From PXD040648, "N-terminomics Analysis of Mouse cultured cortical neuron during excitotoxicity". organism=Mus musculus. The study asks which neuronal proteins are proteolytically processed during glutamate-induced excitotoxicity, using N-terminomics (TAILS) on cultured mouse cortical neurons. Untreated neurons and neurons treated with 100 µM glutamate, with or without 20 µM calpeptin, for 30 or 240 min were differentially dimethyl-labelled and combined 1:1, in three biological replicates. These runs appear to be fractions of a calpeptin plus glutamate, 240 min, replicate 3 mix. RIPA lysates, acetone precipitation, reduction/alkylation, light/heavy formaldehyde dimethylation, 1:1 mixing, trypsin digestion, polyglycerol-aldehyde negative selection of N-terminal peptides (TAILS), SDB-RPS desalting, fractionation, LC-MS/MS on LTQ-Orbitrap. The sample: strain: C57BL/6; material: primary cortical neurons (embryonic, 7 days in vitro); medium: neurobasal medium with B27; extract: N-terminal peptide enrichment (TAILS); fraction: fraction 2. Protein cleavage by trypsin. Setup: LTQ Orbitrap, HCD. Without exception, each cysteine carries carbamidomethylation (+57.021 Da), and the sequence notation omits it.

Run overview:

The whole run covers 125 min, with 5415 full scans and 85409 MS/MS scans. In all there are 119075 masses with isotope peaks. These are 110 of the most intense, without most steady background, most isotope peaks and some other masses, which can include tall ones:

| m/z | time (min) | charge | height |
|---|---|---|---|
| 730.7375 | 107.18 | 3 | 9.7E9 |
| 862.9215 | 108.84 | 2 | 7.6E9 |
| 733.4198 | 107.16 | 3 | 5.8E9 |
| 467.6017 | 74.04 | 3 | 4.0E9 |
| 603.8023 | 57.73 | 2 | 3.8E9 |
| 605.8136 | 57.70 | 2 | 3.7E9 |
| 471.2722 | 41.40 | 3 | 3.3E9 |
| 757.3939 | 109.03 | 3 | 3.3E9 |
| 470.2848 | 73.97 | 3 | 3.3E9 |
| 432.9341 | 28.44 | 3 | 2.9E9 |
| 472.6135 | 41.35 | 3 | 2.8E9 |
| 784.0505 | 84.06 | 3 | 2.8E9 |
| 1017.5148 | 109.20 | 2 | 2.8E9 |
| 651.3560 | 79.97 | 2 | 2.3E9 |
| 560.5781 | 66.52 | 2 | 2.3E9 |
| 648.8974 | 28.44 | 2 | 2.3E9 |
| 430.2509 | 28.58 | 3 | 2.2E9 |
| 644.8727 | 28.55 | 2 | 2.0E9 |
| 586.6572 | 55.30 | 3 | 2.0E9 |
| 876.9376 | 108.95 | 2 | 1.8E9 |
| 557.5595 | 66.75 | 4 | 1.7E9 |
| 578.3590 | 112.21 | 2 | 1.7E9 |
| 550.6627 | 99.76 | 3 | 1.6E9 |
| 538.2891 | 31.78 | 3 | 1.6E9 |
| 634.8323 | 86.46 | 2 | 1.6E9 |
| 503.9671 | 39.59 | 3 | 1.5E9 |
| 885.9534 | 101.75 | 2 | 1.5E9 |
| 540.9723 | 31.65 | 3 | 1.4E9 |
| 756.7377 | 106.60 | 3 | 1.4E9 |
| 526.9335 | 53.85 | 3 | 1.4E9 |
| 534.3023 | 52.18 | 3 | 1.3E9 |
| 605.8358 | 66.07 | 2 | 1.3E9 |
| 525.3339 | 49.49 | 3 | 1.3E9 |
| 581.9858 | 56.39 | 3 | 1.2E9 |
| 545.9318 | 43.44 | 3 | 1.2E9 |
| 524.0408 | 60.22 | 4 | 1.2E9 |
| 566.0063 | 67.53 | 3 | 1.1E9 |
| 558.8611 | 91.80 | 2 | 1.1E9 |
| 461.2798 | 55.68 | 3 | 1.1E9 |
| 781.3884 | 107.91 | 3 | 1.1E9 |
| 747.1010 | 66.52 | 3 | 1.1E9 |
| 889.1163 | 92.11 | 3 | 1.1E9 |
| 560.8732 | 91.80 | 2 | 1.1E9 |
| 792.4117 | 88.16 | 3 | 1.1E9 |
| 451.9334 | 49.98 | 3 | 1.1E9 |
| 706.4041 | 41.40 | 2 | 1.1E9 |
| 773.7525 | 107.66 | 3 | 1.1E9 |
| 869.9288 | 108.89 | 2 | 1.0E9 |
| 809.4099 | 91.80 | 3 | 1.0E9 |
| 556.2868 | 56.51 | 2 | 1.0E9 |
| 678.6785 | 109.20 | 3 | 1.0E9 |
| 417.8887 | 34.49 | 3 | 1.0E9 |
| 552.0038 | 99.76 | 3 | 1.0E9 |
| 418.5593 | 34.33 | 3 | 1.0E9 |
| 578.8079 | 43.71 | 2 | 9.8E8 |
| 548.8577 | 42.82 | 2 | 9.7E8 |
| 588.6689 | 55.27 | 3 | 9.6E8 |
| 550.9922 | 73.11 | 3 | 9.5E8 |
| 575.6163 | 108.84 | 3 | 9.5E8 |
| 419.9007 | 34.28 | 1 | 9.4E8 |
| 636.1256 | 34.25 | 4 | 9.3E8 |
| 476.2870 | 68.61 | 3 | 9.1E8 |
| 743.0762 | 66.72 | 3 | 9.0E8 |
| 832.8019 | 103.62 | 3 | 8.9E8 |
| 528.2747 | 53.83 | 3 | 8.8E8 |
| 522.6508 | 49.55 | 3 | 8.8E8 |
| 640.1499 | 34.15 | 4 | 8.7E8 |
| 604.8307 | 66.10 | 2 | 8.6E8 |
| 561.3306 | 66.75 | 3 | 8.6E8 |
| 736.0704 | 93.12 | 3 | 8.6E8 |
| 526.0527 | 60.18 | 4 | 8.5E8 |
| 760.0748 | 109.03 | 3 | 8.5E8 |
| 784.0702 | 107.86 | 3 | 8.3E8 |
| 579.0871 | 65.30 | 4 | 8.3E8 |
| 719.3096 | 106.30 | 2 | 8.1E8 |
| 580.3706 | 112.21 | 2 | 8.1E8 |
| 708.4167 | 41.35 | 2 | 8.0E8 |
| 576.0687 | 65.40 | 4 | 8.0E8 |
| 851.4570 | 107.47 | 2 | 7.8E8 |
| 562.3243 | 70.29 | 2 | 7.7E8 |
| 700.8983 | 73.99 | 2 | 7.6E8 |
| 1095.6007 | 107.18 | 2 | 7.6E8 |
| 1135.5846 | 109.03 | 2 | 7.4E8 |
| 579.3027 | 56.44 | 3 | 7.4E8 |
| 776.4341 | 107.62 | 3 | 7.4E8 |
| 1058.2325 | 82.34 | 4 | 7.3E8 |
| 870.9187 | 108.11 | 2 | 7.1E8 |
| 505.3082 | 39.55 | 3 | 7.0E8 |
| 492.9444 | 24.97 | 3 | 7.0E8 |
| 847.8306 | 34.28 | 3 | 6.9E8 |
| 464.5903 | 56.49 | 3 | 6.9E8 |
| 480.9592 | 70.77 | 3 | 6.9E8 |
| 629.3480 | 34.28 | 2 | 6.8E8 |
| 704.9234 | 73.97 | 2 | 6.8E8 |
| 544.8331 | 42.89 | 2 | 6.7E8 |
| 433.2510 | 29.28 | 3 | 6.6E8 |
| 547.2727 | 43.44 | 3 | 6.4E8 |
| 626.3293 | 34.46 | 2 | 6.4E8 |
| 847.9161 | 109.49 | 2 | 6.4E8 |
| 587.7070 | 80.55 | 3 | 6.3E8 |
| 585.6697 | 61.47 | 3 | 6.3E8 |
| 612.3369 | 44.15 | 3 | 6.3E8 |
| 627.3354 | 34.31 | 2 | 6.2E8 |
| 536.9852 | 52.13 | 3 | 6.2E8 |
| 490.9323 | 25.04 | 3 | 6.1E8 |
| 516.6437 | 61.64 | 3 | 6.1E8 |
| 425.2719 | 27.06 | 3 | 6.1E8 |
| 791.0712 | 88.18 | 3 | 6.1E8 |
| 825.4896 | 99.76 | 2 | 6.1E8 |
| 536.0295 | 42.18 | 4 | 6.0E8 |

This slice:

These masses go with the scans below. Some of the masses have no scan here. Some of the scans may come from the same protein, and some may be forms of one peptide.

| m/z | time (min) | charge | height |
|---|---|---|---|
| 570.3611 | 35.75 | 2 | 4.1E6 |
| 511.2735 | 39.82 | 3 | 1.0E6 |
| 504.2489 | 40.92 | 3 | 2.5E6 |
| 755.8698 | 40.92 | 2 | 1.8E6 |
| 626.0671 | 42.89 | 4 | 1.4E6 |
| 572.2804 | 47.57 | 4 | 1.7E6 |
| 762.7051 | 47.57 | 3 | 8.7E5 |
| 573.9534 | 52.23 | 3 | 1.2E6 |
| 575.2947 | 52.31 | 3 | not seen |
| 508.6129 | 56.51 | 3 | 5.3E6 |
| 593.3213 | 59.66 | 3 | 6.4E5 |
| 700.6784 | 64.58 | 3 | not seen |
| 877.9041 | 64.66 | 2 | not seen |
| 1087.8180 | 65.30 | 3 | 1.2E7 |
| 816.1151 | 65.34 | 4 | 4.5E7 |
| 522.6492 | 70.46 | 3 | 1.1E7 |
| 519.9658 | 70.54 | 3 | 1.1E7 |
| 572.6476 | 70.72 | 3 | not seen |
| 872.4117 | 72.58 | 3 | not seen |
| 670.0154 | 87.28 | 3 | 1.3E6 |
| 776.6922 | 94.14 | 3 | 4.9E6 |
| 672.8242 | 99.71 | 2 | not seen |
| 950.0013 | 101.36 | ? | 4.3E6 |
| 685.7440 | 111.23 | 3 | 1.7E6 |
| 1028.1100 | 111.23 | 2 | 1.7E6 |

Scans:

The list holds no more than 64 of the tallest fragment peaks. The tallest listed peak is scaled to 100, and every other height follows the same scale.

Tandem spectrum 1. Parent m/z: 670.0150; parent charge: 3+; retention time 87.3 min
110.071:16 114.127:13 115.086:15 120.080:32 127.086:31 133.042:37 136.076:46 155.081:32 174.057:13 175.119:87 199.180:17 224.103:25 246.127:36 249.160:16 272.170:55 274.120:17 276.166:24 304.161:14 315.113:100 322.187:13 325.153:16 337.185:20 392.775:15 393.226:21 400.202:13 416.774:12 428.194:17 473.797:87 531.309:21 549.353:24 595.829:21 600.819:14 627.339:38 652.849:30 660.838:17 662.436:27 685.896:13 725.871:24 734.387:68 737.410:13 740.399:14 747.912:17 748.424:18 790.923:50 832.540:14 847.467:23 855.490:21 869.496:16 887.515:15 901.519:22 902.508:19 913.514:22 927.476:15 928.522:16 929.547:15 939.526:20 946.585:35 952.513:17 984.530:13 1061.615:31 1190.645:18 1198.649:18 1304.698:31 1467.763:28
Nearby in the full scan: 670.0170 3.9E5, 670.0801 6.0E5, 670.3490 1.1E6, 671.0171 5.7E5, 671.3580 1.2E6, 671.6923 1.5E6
Peptide: GPCIIYNEDNGIIK[Dimethyl]AFR
Certainty: fairly confident
From: Large ribosomal subunit protein uL4 (Rpl4, Q9D8E6)
Matched peaks:
  120.08 immonium F
  127.09 a2
  133.04 immonium C(cam)
  136.08 immonium Y
  155.08 b2
  175.12 y1
  246.13 int CI-CO
  274.12 int CI
  315.11 b3
  322.19 y2
  393.23 y3
  400.20 a4
  416.77 y7 2+
  428.19 b4
  473.80 y8 2+
  531.31 y9 2+
  549.35 y4
  595.83 y10 2+
  652.85 y11 2+
  662.44 y5
  725.87 y12-NH3 2+
  734.39 y12 2+
  790.92 y13 2+
  832.54 y7
  847.47 y14 2+
  927.48 y15 2+
  929.55 y8-NH3
  946.59 y8
  1061.62 y9
  1190.65 y10
  1304.70 y11
  1467.76 y12

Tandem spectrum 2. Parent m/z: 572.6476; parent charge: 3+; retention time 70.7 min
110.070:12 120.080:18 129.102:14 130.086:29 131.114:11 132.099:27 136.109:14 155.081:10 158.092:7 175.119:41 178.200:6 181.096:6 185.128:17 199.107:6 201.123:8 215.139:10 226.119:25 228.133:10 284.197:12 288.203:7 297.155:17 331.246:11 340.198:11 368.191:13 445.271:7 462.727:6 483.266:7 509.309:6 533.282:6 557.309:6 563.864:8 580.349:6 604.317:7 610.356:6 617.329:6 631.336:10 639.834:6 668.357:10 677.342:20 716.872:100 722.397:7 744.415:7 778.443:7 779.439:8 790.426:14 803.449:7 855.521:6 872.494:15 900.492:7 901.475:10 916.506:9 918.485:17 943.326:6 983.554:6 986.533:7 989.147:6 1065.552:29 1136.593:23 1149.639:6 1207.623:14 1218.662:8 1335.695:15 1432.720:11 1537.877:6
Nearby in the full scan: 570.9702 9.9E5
Peptide: [Dimethyl]-VGVPGAAAFQLGCEK[Dimethyl]R
Certainty: fairly confident
From: Protein CBFA2T2 (Cbfa2t2, O70374)
Matched peaks:
  120.08 immonium F
  155.08 int PG
  158.09 y1-NH3
  175.12 y1
  185.13 b2
  226.12 int PGA
  284.20 b3
  297.16 int PGAA
  331.25 y2
  368.19 int PGAAA
  509.31 b6
  533.28 y8 2+
  580.35 b7
  604.32 y10 2+
  639.83 y11 2+
  677.34 y5
  716.87 y13 2+
  790.43 y6
  918.49 y7
  1065.55 y8
  1136.59 y9
  1207.62 y10
  1335.70 y12

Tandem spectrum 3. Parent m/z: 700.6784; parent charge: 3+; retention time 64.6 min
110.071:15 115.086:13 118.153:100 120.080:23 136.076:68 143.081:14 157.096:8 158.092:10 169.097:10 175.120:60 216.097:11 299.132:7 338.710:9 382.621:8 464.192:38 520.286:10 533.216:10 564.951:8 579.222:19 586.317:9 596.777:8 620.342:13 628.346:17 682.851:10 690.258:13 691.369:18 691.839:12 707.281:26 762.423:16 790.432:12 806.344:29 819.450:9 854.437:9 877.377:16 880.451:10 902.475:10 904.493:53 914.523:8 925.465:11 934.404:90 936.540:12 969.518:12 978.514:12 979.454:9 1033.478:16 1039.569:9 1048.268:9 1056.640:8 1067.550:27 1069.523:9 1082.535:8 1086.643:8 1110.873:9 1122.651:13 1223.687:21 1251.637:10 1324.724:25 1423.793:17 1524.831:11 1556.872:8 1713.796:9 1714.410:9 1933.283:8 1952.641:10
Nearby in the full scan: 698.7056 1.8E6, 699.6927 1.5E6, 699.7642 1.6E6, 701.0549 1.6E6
Peptide: AAAYSK[Dimethyl]LGNYVGAVQDCER
Certainty: fairly confident
From: Small glutamine-rich tetratricopeptide repeat-containing protein alpha (Sgta, Q8BJU0)
Matched peaks:
  115.09 a2
  136.08 immonium Y
  143.08 b2
  157.10 int VG
  158.09 y1-NH3
  175.12 y1
  464.19 y3
  579.22 y4
  620.34 b6
  690.26 y5-NH3
  707.28 y5
  790.43 b8
  806.34 y6
  877.38 y7
  904.49 b9
  934.40 y8
  1033.48 y9
  1067.55 b10

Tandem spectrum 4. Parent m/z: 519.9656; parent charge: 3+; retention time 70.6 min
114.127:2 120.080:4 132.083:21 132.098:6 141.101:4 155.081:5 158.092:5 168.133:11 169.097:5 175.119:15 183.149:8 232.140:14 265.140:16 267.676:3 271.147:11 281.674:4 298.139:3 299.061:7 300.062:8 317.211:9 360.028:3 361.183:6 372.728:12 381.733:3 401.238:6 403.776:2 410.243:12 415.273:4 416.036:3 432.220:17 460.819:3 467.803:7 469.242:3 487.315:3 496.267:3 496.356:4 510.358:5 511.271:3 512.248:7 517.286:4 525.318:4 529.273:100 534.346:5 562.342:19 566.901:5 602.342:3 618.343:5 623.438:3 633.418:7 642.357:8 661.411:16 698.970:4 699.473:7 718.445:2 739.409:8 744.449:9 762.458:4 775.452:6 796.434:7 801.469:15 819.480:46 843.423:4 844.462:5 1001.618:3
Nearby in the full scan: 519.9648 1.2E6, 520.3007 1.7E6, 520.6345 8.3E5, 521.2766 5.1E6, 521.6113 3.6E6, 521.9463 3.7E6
Peptide: [Dimethyl]-MK[Dimethyl]VFVTGPLPAEGR
Certainty: fairly confident
From: Glyoxylate reductase/hydroxypyruvate reductase (Grhpr, Q91Z53)
Matched peaks:
  120.08 immonium F
  132.08 a1
  141.10 int PA-CO
  155.08 int GP
  158.09 y1-NH3
  169.10 int PA
  175.12 y1
  232.14 y2
  265.14 y5 2+
  281.67 b4 2+
  298.14 int PAE
  361.18 y3
  372.73 b6-H2O 2+
  381.73 b6 2+
  401.24 b7-H2O 2+
  410.24 b7 2+
  415.27 b3
  432.22 y4
  512.25 y5-NH3
  529.27 y5
  534.35 a4
  562.34 b4
  633.42 a5
  642.36 y6
  661.41 b5
  739.41 y7
  744.45 b6-H2O
  762.46 b6
  796.43 y8
  801.47 b7-H2O
  819.48 b7

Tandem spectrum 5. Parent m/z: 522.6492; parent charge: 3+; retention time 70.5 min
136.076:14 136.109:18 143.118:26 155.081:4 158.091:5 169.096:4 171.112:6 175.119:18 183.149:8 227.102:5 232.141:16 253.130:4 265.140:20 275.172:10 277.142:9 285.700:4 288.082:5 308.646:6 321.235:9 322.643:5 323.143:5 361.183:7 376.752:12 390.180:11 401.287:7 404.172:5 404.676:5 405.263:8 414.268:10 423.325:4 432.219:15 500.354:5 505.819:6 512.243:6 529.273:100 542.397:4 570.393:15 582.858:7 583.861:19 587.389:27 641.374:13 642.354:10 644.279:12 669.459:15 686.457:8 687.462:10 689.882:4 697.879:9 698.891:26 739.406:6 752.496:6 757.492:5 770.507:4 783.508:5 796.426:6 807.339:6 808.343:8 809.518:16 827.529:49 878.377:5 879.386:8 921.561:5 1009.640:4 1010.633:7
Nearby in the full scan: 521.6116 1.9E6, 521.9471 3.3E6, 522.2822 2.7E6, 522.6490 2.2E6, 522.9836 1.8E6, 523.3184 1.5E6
Against scan 4, this peptide measures about 8.05 Da heavier. Shared peaks include scan 4's y2, y3, y4, y5, y5 2+, y6, y7 and y8. Moved by the same mass, divided by the ion's charge: that scan's b3 to 423.33, b4 to 570.39, b4 2+ to 285.70, b5 to 669.46, b6 to 770.51.
Peptide: [Dimethyl:2H(4)]-MK[Dimethyl:2H(4)]VFVTGPLPAEGR
Certainty: fairly confident
From: Glyoxylate reductase/hydroxypyruvate reductase (Grhpr, Q91Z53)
Matched peaks:
  136.11 a1
  155.08 int GP
  158.09 y1-NH3
  169.10 int PA
  175.12 y1
  232.14 y2
  265.14 y5 2+
  285.70 b4 2+
  361.18 y3
  376.75 b6-H2O 2+
  405.26 b7-H2O 2+
  414.27 b7 2+
  423.33 b3
  432.22 y4
  512.24 y5-NH3
  529.27 y5
  542.40 a4
  570.39 b4
  642.35 y6
  669.46 b5
  739.41 y7
  752.50 b6-H2O
  770.51 b6
  796.43 y8
  809.52 b7-H2O
  827.53 b7

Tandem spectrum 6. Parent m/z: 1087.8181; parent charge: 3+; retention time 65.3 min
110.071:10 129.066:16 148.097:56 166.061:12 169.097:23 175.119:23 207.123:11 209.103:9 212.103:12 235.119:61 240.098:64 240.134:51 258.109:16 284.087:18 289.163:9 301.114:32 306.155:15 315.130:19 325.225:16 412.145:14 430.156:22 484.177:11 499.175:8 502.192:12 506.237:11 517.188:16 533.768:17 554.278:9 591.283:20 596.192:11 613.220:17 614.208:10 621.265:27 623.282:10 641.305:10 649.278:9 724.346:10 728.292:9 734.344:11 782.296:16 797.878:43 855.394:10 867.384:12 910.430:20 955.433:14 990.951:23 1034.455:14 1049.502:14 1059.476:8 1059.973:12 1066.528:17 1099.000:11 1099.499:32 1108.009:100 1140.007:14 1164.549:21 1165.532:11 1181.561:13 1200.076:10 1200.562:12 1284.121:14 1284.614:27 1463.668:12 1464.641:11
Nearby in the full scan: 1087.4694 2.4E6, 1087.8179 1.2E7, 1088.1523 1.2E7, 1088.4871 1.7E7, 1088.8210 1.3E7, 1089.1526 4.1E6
Peptide: [Acetyl]-SQGDSNPAAIPHAAEDIQGDDRWM[Oxidation]SQHNR
Certainty: fairly confident
From: Platelet-activating factor acetylhydrolase IB subunit alpha2 (Pafah1b2, Q61206)
Matched peaks:
  110.07 immonium H
  175.12 y1
  240.10 b2-H2O
  240.13 int PAA
  258.11 b2
  289.16 y2
  301.11 int QGD
  306.16 int PHA
  315.13 b3
  412.15 b4-H2O
  430.16 b4
  499.18 b5-H2O
  506.24 int PHAAE
  517.19 b5
  554.28 y4
  591.28 y9-CH4SO 2+
  613.22 b6-H2O
  614.21 b6-NH3
  621.27 int PHAAED
  623.28 y9 2+
  641.31 y5
  724.35 y6-CH4SO
  728.29 b7
  782.30 b8-NH3
  910.43 y7-CH4SO
  1066.53 y8-CH4SO
  1108.01 y19-CH4SO 2+
  1140.01 y19 2+
  1181.56 y9-CH4SO

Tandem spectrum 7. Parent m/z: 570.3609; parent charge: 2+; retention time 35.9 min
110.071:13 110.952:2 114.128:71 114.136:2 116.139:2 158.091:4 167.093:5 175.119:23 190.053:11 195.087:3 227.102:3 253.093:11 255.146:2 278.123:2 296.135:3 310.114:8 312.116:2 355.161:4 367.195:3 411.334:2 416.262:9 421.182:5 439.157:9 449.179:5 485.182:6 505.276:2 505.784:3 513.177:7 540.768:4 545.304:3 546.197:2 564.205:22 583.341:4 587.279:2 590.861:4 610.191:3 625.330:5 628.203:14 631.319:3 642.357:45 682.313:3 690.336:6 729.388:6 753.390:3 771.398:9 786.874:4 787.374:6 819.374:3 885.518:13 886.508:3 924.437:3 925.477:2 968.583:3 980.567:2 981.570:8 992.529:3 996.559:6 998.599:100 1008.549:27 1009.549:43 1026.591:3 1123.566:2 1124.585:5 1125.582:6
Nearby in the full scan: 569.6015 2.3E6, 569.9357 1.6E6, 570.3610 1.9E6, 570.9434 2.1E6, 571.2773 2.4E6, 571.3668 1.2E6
Peptide: [Dimethyl]-ILK[Dimethyl]SPEIQR
Certainty: fairly confident
From: Large ribosomal subunit protein uL4 (Rpl4, Q9D8E6)
Matched peaks:
  114.13 a1
  158.09 y1-NH3
  175.12 y1
  227.10 int PE
  411.33 b3
  416.26 y3
  545.30 y4
  625.33 y5-NH3
  642.36 y5
  729.39 y6
  885.52 y7
  981.57 y8-NH3
  998.60 y8

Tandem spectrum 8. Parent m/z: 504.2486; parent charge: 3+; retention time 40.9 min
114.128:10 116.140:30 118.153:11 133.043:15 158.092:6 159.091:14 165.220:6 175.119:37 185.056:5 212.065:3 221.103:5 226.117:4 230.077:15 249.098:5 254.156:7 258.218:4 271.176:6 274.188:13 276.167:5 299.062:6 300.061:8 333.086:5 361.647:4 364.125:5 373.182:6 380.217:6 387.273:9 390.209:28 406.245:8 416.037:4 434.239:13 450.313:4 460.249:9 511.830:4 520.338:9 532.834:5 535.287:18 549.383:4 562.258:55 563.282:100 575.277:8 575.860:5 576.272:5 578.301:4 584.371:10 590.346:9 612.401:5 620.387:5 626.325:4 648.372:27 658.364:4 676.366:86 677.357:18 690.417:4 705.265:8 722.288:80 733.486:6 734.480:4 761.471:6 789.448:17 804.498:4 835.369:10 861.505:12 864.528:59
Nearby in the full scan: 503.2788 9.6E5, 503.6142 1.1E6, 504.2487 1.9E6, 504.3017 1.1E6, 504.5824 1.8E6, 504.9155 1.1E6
Peptide: K[Dimethyl]NYELLCGDNTR
Certainty: fairly confident
From: Serotransferrin (TF, Q29443, Bos taurus), a common contaminant
Matched peaks:
  133.04 immonium C(cam)
  158.09 y1-NH3
  175.12 y1
  230.08 int DN
  271.18 b2
  276.17 y2
  333.09 int CGD
  361.65 y6 2+
  373.18 y3-NH3
  390.21 y3
  406.25 a3
  434.24 b3
  535.29 a4
  562.26 y5
  563.28 b4
  648.37 a5
  676.37 b5
  705.27 y6-NH3
  722.29 y6
  789.45 b6
  835.37 y7

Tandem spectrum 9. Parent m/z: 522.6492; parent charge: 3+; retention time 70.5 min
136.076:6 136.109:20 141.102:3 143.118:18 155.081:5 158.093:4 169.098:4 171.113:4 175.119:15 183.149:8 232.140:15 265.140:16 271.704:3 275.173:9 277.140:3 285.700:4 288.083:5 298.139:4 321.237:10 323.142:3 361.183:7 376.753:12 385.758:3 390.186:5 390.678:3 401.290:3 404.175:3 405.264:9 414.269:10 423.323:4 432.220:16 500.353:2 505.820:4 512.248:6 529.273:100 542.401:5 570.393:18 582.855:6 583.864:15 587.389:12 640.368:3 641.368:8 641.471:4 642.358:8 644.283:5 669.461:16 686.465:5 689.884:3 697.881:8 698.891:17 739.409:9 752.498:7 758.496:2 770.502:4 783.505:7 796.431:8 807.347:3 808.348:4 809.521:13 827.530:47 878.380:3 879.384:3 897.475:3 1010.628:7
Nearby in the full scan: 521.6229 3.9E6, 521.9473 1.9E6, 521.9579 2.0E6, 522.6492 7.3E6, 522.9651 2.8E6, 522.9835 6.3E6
Same precursor as scan 5 and at about the same time. Recurring here: scan 5's y2, y3, y4, y5, y5 2+, y6, y7 and y8.
Peptide: [Dimethyl:2H(4)]-MK[Dimethyl:2H(4)]VFVTGPLPAEGR
Certainty: fairly confident
From: Glyoxylate reductase/hydroxypyruvate reductase (Grhpr, Q91Z53)
Matched peaks:
  136.11 a1
  141.10 int PA-CO
  155.08 int GP
  158.09 y1-NH3
  169.10 int PA
  175.12 y1
  232.14 y2
  265.14 y5 2+
  285.70 b4 2+
  298.14 int PAE
  361.18 y3
  376.75 b6-H2O 2+
  385.76 b6 2+
  405.26 b7-H2O 2+
  414.27 b7 2+
  423.32 b3
  432.22 y4
  512.25 y5-NH3
  529.27 y5
  542.40 a4
  570.39 b4
  641.47 a5
  642.36 y6
  669.46 b5
  739.41 y7
  752.50 b6-H2O
  770.50 b6
  796.43 y8
  809.52 b7-H2O
  827.53 b7
  897.48 y9

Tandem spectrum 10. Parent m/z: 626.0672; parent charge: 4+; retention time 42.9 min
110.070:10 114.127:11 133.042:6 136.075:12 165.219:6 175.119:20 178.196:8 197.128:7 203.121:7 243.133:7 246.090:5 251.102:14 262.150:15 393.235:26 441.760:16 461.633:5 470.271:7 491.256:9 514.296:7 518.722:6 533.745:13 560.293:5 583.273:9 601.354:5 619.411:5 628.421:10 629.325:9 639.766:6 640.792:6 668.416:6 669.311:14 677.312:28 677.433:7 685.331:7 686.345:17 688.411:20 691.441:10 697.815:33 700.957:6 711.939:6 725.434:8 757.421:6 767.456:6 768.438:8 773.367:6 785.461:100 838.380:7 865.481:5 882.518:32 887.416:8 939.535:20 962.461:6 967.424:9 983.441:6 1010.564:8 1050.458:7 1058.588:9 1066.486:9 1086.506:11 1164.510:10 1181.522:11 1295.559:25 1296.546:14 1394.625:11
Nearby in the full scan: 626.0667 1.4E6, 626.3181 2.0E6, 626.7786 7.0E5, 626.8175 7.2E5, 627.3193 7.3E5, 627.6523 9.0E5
Peptide: [Dimethyl]-AMNYSAK[Dimethyl]DEVDGGPAGPPGGAAK[Dimethyl]TR
Certainty: tentative
From: Cell cycle control protein 50A (Tmem30a, Q8VEK0), if the peptide is right
Matched peaks:
  136.08 immonium Y
  175.12 y1
  203.12 a2
  246.09 int MN
  251.10 int YS
  393.24 y8 2+
  441.76 y9 2+
  470.27 y10 2+
  533.75 b9 2+
  640.79 b11 2+
  669.31 b12 2+
  688.41 y7
  697.82 b13 2+
  767.46 y8-H2O
  768.44 y8-NH3
  785.46 y8
  865.48 y9-NH3
  882.52 y9
  939.54 y10
  1010.56 y11
  1066.49 b9
  1394.63 b13

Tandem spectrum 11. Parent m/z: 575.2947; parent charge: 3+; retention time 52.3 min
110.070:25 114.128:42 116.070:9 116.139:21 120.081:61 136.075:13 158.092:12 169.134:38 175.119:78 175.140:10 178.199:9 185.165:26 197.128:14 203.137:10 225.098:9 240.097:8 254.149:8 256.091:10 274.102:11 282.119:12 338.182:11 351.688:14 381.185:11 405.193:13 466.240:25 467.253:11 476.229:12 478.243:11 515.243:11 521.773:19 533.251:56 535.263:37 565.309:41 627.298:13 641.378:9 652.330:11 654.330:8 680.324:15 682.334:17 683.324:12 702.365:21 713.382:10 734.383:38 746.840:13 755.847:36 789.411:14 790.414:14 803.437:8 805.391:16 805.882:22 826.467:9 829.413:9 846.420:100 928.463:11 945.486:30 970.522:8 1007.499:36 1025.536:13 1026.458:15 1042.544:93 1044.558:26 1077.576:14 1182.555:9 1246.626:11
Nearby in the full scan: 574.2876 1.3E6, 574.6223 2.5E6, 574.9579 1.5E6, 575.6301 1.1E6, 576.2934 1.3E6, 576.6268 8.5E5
Peptide: [Dimethyl:2H(4)]-TASDAGFPVGSHVQYR
Certainty: fairly confident
From: Seizure 6-like protein 2 (Sez6l2, Q4V9Z5)
Matched peaks:
  110.07 immonium H
  120.08 immonium F
  136.08 immonium Y
  158.09 y1-NH3
  169.13 int PV-CO
  175.12 y1
  197.13 int PV
  225.10 int SH
  254.15 int PVG
  256.09 int ASD-H2O
  274.10 int ASD
  282.12 int GSH
  338.18 y2
  351.69 y5 2+
  381.19 int VGSH
  466.24 y3
  478.24 b5
  521.77 y9 2+
  535.26 b6
  565.31 y4
  682.33 b7
  702.37 y5
  789.41 y6
  790.41 y6 isotope
  846.42 y7
  928.46 y8-NH3
  945.49 y8
  1042.54 y9
  1246.63 y11

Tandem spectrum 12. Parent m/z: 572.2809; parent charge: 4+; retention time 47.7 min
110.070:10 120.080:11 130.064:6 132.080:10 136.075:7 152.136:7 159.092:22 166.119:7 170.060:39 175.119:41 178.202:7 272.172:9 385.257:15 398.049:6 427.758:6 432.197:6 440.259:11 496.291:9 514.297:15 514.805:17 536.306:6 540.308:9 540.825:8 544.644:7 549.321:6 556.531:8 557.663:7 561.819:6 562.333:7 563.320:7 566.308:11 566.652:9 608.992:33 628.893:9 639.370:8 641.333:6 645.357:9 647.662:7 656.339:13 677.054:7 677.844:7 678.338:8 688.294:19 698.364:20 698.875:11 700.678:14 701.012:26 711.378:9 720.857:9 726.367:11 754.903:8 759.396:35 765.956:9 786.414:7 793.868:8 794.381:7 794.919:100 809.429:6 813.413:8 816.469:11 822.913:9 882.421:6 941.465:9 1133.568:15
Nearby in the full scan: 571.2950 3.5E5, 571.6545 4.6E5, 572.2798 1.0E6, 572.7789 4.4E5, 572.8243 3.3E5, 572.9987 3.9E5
Peptide: WCDCK[Dimethyl]LPNSK[Dimethyl]QSPDEPLR
Certainty: fairly confident
From: TAR DNA-binding protein 43 (Tardbp, Q921F2)
Matched peaks:
  159.09 immonium W
  175.12 y1
  385.26 y3
  496.29 y4-H2O
  514.30 y4
  608.99 y15 3+
  641.33 y11-NH3 2+
  698.36 y12 2+
  700.68 y17 3+
  701.01 y17 3+ isotope
  726.37 y6
  754.90 y13 2+
  813.41 y7
  941.47 y8

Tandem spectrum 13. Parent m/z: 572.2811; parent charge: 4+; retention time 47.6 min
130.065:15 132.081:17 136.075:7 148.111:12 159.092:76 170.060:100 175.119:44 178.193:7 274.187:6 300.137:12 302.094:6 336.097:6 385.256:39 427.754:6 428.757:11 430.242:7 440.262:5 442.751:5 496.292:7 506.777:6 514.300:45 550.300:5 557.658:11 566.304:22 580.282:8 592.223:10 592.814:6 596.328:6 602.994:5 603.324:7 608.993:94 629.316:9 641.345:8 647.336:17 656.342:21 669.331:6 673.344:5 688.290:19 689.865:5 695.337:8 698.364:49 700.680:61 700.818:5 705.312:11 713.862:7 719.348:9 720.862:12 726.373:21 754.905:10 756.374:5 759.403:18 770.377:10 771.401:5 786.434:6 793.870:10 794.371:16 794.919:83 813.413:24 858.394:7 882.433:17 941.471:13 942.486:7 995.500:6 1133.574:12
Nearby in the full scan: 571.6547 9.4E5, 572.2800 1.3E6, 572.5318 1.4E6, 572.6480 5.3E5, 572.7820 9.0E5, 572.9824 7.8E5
Same precursor as scan 12 and at about the same time. The peaks in common include scan 12's y4, y6, y7, y8, y12 2+, y13 2+, y15 3+ and y17 3+.
Peptide: WCDCK[Dimethyl]LPNSK[Dimethyl]QSPDEPLR
Certainty: fairly confident
From: TAR DNA-binding protein 43 (Tardbp, Q921F2)
Matched peaks:
  159.09 immonium W
  175.12 y1
  385.26 y3
  496.29 y4-H2O
  514.30 y4
  592.22 int CDCK[Dimethyl]
  592.81 y10 2+
  608.99 y15 3+
  629.32 y5
  647.34 y16 3+
  698.36 y12 2+
  700.68 y17 3+
  726.37 y6
  754.91 y13 2+
  813.41 y7
  941.47 y8

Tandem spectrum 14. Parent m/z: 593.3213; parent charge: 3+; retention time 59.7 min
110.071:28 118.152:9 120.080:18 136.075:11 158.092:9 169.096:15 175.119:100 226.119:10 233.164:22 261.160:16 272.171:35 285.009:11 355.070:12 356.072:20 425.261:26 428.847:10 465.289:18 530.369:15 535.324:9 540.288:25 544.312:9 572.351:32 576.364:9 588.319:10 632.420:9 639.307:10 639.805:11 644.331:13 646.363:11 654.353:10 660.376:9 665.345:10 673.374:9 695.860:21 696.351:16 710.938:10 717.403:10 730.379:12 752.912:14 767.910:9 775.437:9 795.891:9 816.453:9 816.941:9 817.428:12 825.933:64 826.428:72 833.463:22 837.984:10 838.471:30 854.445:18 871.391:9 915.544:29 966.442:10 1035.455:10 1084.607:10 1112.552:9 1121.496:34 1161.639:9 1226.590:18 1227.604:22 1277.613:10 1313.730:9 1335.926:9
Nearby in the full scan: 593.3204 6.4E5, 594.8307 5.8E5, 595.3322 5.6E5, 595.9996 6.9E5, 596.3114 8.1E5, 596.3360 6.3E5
Peptide: [Dimethyl]-VFIIK[Dimethyl]SYSEDDIHR
Certainty: fairly confident
From: YTH domain-containing family protein 1 (Ythdf1, P59326) (or a close relative)
Matched peaks:
  110.07 immonium H
  120.08 immonium F
  136.08 immonium Y
  158.09 y1-NH3
  175.12 y1
  425.26 y3
  530.37 int FIIK[Dimethyl]
  540.29 y4
  639.31 y10 2+
  639.81 y10 2+ isotope
  695.86 y11 2+
  817.43 y13-NH3 2+
  825.93 y13 2+
  826.43 y13 2+ isotope
  871.39 y7
  1121.50 y9
  1277.61 y10

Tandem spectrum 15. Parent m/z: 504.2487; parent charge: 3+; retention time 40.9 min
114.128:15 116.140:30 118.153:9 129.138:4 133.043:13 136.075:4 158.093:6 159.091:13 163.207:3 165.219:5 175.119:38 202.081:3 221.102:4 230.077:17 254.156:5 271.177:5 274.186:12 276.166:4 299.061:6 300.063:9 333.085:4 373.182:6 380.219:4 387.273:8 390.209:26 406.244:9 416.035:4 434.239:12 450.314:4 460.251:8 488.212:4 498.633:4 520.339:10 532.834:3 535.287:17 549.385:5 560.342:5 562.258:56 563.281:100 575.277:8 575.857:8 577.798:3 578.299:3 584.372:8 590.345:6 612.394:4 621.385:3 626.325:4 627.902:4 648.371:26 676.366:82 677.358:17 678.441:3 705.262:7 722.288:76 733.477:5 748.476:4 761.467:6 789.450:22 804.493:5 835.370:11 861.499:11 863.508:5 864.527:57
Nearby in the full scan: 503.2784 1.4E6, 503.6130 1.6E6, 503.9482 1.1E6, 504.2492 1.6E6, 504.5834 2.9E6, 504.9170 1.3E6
Same precursor as scan 8 and at about the same time. The peaks in common include that scan's b5, b6, y1, y2, y3, y5, y6 and y7.
Peptide: K[Dimethyl]NYELLCGDNTR
Certainty: fairly confident
From: Serotransferrin (TF, Q29443, Bos taurus), a common contaminant
Matched peaks:
  129.14 a1
  133.04 immonium C(cam)
  136.08 immonium Y
  158.09 y1-NH3
  175.12 y1
  202.08 int DN-CO
  230.08 int DN
  271.18 b2
  276.17 y2
  333.09 int CGD
  373.18 y3-NH3
  390.21 y3
  406.24 a3
  434.24 b3
  488.21 y4-NH3
  535.29 a4
  562.26 y5
  563.28 b4
  648.37 a5
  676.37 b5
  705.26 y6-NH3
  722.29 y6
  789.45 b6
  835.37 y7

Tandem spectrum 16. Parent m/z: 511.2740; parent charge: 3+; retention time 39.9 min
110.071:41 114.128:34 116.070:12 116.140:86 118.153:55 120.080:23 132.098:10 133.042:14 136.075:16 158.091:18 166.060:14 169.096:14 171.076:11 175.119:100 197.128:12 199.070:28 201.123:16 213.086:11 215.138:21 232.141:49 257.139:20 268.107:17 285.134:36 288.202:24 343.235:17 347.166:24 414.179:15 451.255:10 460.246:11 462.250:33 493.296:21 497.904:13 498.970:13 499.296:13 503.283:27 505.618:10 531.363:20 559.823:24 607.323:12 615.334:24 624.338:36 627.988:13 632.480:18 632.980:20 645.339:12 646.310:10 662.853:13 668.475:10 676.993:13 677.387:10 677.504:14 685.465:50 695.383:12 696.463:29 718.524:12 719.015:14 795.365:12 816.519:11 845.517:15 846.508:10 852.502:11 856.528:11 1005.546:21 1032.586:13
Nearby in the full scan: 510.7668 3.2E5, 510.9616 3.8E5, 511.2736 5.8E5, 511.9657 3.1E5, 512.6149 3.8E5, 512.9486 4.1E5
Peptide: FHEICSNLVK[Dimethyl]TR
Certainty: fairly confident
From: ADP-ribosylation factor-like protein 6-interacting protein 1 (Arl6ip1, Q9JKW0)
Matched peaks:
  110.07 immonium H
  120.08 immonium F
  133.04 immonium C(cam)
  158.09 y1-NH3
  175.12 y1
  257.14 a2
  285.13 b2
  414.18 b3
  462.25 y11 3+
  503.28 y8 2+
  531.36 y4
  559.82 y9 2+
  615.33 y10-H2O 2+
  624.34 y10 2+
  845.52 y7
  1005.55 y8

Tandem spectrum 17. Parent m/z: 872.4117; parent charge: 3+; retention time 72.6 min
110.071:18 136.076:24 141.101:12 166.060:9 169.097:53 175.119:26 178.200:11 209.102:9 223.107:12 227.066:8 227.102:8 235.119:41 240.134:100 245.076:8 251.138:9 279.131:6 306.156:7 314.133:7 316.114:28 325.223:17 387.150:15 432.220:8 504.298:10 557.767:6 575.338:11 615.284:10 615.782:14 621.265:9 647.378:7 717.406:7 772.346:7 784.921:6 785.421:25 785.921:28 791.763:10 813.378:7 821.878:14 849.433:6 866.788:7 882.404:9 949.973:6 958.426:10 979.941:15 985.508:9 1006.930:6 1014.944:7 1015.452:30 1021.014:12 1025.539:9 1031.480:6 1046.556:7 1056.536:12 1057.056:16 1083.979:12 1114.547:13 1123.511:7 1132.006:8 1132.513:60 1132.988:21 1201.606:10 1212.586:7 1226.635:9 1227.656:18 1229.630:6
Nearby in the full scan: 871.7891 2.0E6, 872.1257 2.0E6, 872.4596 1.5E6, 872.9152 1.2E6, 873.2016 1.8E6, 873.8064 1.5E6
Peptide: PAAIPHAAEDIQGDDRWMSQHNR
Certainty: confident
From: Platelet-activating factor acetylhydrolase IB subunit alpha2 (Pafah1b2, Q61206)
Matched peaks:
  110.07 immonium H
  141.10 a2
  169.10 b2
  175.12 y1
  240.13 b3
  306.16 int PHA
  316.11 int AED
  387.15 int AAED
  557.77 y8 2+
  615.28 y9 2+
  615.78 y9 2+ isotope
  621.27 int PHAAED
  772.35 y6
  813.38 y13-NH3 2+
  821.88 y13 2+
  958.43 y7
  1014.94 y17 2+
  1031.48 b19 2+
  1114.55 y8
  1123.51 y19-NH3 2+
  1132.01 y19 2+

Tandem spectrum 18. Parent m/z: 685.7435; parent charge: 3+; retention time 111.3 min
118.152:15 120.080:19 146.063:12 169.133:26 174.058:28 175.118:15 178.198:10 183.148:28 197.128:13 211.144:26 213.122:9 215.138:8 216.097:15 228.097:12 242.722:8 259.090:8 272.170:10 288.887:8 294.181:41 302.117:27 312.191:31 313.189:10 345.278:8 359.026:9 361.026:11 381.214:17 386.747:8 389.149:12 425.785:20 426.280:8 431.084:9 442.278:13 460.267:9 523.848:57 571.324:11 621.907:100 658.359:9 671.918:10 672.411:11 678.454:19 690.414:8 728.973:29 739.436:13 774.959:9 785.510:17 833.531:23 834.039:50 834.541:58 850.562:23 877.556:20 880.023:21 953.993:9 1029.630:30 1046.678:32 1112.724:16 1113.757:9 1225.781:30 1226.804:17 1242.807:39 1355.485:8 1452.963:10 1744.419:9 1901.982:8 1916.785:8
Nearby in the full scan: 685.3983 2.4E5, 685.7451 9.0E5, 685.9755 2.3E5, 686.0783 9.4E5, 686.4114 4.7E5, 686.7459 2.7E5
Peptide: [Acetyl]-MQSPLTIPVPVPVLRLPR
Certainty: confident
From: Gem-associated protein 7 (Gemin7, Q9CWY4)
Matched peaks:
  146.06 a1
  169.13 int PV-CO
  174.06 b1
  175.12 y1
  183.15 int PL-CO
  197.13 int PV
  211.14 int PL
  215.14 int LT
  216.10 int QS
  272.17 y2
  294.18 int PVP
  302.12 b2
  312.19 int PLT
  389.15 b3
  425.79 y7 2+
  523.85 y9 2+
  621.91 y11 2+
  678.45 y12 2+
  728.97 y13 2+
  785.51 y14 2+
  833.53 y7-NH3
  834.04 y15 2+
  834.54 y15 2+ isotope
  850.56 y7
  877.56 y16 2+
  1046.68 y9
  1225.78 y11-NH3
  1242.81 y11

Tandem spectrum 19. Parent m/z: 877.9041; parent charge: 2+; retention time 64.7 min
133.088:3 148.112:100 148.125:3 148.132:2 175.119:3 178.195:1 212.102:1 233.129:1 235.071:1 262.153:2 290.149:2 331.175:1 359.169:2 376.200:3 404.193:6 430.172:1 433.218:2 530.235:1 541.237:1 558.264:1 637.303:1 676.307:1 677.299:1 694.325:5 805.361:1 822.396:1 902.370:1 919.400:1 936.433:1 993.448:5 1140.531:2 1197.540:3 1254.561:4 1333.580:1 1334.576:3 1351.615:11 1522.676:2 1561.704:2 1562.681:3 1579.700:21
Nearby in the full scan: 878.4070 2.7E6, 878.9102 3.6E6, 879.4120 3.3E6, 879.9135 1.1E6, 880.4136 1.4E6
Peptide: [Dimethyl]-FGGNPGGFGNQGGFGNSR
Certainty: fairly confident
From: TAR DNA-binding protein 43 (Tardbp, Q921F2)
Matched peaks:
  148.11 a1
  175.12 y1
  212.10 int NP
  233.13 b2
  262.15 y2
  290.15 b3
  359.17 y3-NH3
  376.20 y3
  404.19 b4
  433.22 y4
  530.24 int PGGFGN
  541.24 b6-NH3
  558.26 b6
  637.30 y6
  676.31 y14 2+
  677.30 y7-NH3
  694.33 y7
  805.36 y8-NH3
  822.40 y8
  919.40 y9-NH3
  936.43 y9
  993.45 y10
  1140.53 y11
  1197.54 y12
  1254.56 y13
  1334.58 y14-NH3
  1351.62 y14
  1522.68 y16
  1561.70 y17-H2O
  1562.68 b17-H2O
  1579.70 y17

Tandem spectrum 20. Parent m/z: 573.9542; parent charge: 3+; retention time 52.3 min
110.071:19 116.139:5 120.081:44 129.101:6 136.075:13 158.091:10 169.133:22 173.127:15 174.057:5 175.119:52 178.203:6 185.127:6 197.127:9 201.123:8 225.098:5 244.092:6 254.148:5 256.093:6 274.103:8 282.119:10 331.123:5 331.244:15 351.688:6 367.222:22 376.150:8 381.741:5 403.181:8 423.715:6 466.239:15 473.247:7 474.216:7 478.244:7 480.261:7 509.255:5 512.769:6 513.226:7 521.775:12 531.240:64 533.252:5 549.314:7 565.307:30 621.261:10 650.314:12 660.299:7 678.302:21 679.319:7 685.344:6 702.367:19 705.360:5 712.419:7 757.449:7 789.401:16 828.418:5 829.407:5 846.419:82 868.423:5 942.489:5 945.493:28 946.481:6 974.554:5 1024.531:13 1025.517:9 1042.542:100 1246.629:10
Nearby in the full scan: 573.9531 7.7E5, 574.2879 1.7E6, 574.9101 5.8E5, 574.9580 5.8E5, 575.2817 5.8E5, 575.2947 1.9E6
Against scan 11, the neutral mass is about 4.02 Da lighter. Recurring here: scan 11's y5, y5 2+, y6, y7, y8, y9, y9 2+ and y11. Moved by the same mass: scan 11's b5 to 474.22, b6 to 531.24, b7 to 678.30.
Peptide: [Dimethyl]-TASDAGFPVGSHVQYR
Certainty: fairly confident
From: Seizure 6-like protein 2 (Sez6l2, Q4V9Z5)
Matched peaks:
  110.07 immonium H
  120.08 immonium F
  136.08 immonium Y
  158.09 y1-NH3
  169.13 int PV-CO
  173.13 a2
  175.12 y1
  197.13 int PV
  201.12 b2
  225.10 int SH
  244.09 int DAG
  254.15 int PVG
  256.09 int ASD-H2O
  274.10 int ASD
  282.12 int GSH
  331.12 int SDAG
  351.69 y5 2+
  403.18 b4
  423.72 y7 2+
  466.24 y3
  473.25 y8 2+
  474.22 b5
  478.24 int PVGSH
  512.77 y9-H2O 2+
  513.23 b6-H2O
  521.78 y9 2+
  531.24 b6
  565.31 y4
  650.31 a7
  660.30 b7-H2O
  678.30 b7
  685.34 y5-NH3
  702.37 y5
  789.40 y6
  828.42 y7-H2O
  829.41 y7-NH3
  846.42 y7
  945.49 y8
  1024.53 y9-H2O
  1025.52 y9-NH3
  1042.54 y9
  1246.63 y11

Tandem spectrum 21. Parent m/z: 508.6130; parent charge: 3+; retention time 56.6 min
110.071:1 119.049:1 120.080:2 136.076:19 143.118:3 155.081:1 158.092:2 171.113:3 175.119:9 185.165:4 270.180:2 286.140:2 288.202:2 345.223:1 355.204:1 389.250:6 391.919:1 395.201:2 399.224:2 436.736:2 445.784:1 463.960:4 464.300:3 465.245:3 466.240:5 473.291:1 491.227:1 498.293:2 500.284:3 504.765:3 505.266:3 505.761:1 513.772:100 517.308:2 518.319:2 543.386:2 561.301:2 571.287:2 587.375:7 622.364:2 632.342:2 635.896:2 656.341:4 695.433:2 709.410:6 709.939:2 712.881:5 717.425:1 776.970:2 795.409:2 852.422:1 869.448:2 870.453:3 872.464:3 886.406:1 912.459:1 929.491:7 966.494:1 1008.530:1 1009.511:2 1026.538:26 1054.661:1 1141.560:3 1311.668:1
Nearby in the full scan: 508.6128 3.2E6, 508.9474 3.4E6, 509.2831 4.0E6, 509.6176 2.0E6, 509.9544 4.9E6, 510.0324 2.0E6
Peptide: [Dimethyl]-AIGIDPGYSK[Dimethyl]AYGR
Certainty: fairly confident
From: Small glutamine-rich tetratricopeptide repeat-containing protein alpha (Sgta, Q8BJU0)
Matched peaks:
  136.08 immonium Y
  143.12 int IG-CO
  155.08 int PG
  158.09 y1-NH3
  171.11 int IG
  175.12 y1
  185.17 a2
  270.18 b3
  286.14 int GID
  355.20 y6 2+
  395.20 y3
  399.22 int IGID
  436.74 y7 2+
  465.25 y8 2+
  466.24 y4
  498.29 b5
  504.77 y9-H2O 2+
  505.27 y9-NH3 2+
  513.77 y9 2+
  561.30 int PGYSK[Dimethyl]
  571.29 y10 2+
  622.36 y5
  632.34 int PGYSK[Dimethyl]A
  656.34 y12 2+
  709.41 y6
  712.88 y13 2+
  872.46 y7
  912.46 y8-NH3
  929.49 y8
  1008.53 y9-H2O
  1009.51 y9-NH3
  1026.54 y9
  1141.56 y10
  1311.67 y12

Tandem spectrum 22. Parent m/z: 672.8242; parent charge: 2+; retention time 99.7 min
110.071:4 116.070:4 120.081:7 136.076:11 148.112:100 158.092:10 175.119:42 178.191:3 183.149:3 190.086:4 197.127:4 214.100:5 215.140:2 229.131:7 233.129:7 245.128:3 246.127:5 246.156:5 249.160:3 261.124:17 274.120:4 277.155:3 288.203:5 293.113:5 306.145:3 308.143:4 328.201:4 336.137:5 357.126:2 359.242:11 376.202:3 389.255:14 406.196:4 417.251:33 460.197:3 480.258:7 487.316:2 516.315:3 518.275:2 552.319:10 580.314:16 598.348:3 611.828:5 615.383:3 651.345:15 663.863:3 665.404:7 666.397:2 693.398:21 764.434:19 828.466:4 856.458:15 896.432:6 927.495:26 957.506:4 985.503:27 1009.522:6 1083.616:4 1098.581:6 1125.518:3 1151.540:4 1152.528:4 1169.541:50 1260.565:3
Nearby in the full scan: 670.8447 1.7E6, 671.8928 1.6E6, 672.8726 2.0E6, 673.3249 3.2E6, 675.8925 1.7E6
Peptide: [Dimethyl]-FCIWTESAFR
Certainty: fairly confident
From: Large ribosomal subunit protein uL4 (Rpl4, Q9D8E6)
Matched peaks:
  120.08 immonium F
  148.11 a1
  158.09 y1-NH3
  175.12 y1
  306.15 int SAF
  308.14 a2
  336.14 b2
  376.20 y3-NH3
  480.26 y4
  896.43 y7
  1009.52 y8
  1151.54 y9-H2O
  1152.53 b9-H2O
  1169.54 y9

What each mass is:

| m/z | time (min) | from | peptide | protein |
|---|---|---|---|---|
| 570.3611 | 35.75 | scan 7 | [Dimethyl]-ILK[Dimethyl]SPEIQR | Rpl4 |
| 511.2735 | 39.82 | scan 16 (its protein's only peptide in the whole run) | FHEICSNLVK[Dimethyl]TR | Arl6ip1 (rests on one peptide) |
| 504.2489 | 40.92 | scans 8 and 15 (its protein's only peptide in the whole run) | K[Dimethyl]NYELLCGDNTR | TF of Bos taurus, a contaminant (rests on one peptide) |
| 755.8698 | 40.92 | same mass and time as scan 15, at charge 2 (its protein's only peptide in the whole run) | K[Dimethyl]NYELLCGDNTR | TF of Bos taurus, a contaminant (rests on one peptide) |
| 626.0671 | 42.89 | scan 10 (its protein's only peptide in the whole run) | [Dimethyl]-AMNYSAK[Dimethyl]DEVDGGPAGPPGGAAK[Dimethyl]TR (only a guess) | Tmem30a, if the peptide is right (rests on one peptide) |
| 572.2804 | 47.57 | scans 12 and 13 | WCDCK[Dimethyl]LPNSK[Dimethyl]QSPDEPLR | Tardbp |
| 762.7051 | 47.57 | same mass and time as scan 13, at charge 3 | WCDCK[Dimethyl]LPNSK[Dimethyl]QSPDEPLR | Tardbp |
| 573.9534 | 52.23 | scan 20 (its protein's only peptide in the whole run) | [Dimethyl]-TASDAGFPVGSHVQYR | Sez6l2 (rests on one peptide) |
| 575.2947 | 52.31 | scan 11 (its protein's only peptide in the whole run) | [Dimethyl:2H(4)]-TASDAGFPVGSHVQYR | Sez6l2 (rests on one peptide) |
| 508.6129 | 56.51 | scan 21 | [Dimethyl]-AIGIDPGYSK[Dimethyl]AYGR | Sgta |
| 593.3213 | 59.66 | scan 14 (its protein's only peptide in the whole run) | [Dimethyl]-VFIIK[Dimethyl]SYSEDDIHR | Ythdf1 (or a close relative) (rests on one peptide) |
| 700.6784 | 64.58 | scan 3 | AAAYSK[Dimethyl]LGNYVGAVQDCER | Sgta |
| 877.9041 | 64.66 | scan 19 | [Dimethyl]-FGGNPGGFGNQGGFGNSR | Tardbp |
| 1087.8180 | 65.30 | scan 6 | [Acetyl]-SQGDSNPAAIPHAAEDIQGDDRWM[Oxidation]SQHNR | Pafah1b2 |
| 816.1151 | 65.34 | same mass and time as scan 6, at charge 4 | [Acetyl]-SQGDSNPAAIPHAAEDIQGDDRWM[Oxidation]SQHNR | Pafah1b2 |
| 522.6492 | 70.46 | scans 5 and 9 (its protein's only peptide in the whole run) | [Dimethyl:2H(4)]-MK[Dimethyl:2H(4)]VFVTGPLPAEGR | Grhpr (rests on one peptide) |
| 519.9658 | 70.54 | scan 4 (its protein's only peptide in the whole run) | [Dimethyl]-MK[Dimethyl]VFVTGPLPAEGR | Grhpr (rests on one peptide) |
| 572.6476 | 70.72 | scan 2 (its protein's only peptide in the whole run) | [Dimethyl]-VGVPGAAAFQLGCEK[Dimethyl]R | Cbfa2t2 (rests on one peptide) |
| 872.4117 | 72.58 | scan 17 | PAAIPHAAEDIQGDDRWMSQHNR | Pafah1b2 |
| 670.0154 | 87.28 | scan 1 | GPCIIYNEDNGIIK[Dimethyl]AFR | Rpl4 |
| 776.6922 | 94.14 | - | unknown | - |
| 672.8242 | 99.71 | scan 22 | [Dimethyl]-FCIWTESAFR | Rpl4 |
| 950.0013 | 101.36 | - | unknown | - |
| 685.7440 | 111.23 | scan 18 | [Acetyl]-MQSPLTIPVPVPVLRLPR | Gemin7 |
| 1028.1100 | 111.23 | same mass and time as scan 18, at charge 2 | [Acetyl]-MQSPLTIPVPVPVLRLPR | Gemin7 |

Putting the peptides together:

- Scans 1, 7 and 22: 3 peptides of Large ribosomal subunit protein uL4 (Rpl4, Q9D8E6). These scans cover residues 206-222, 249-258 and 292-300 of its 419 residues.
- Scans 3 and 21: 2 peptides of Small glutamine-rich tetratricopeptide repeat-containing protein alpha (Sgta, Q8BJU0). These scans cover residues 133-165 of its 315 residues.
- Scans 6 and 17: 2 peptides of Platelet-activating factor acetylhydrolase IB subunit alpha2 (Pafah1b2, Q61206). These scans cover residues 2-30 of its 229 residues.
- Scans 12, 13 and 19: 2 peptides of TAR DNA-binding protein 43 (Tardbp, Q921F2). These scans cover residues 172-189 and 276-293 of its 414 residues.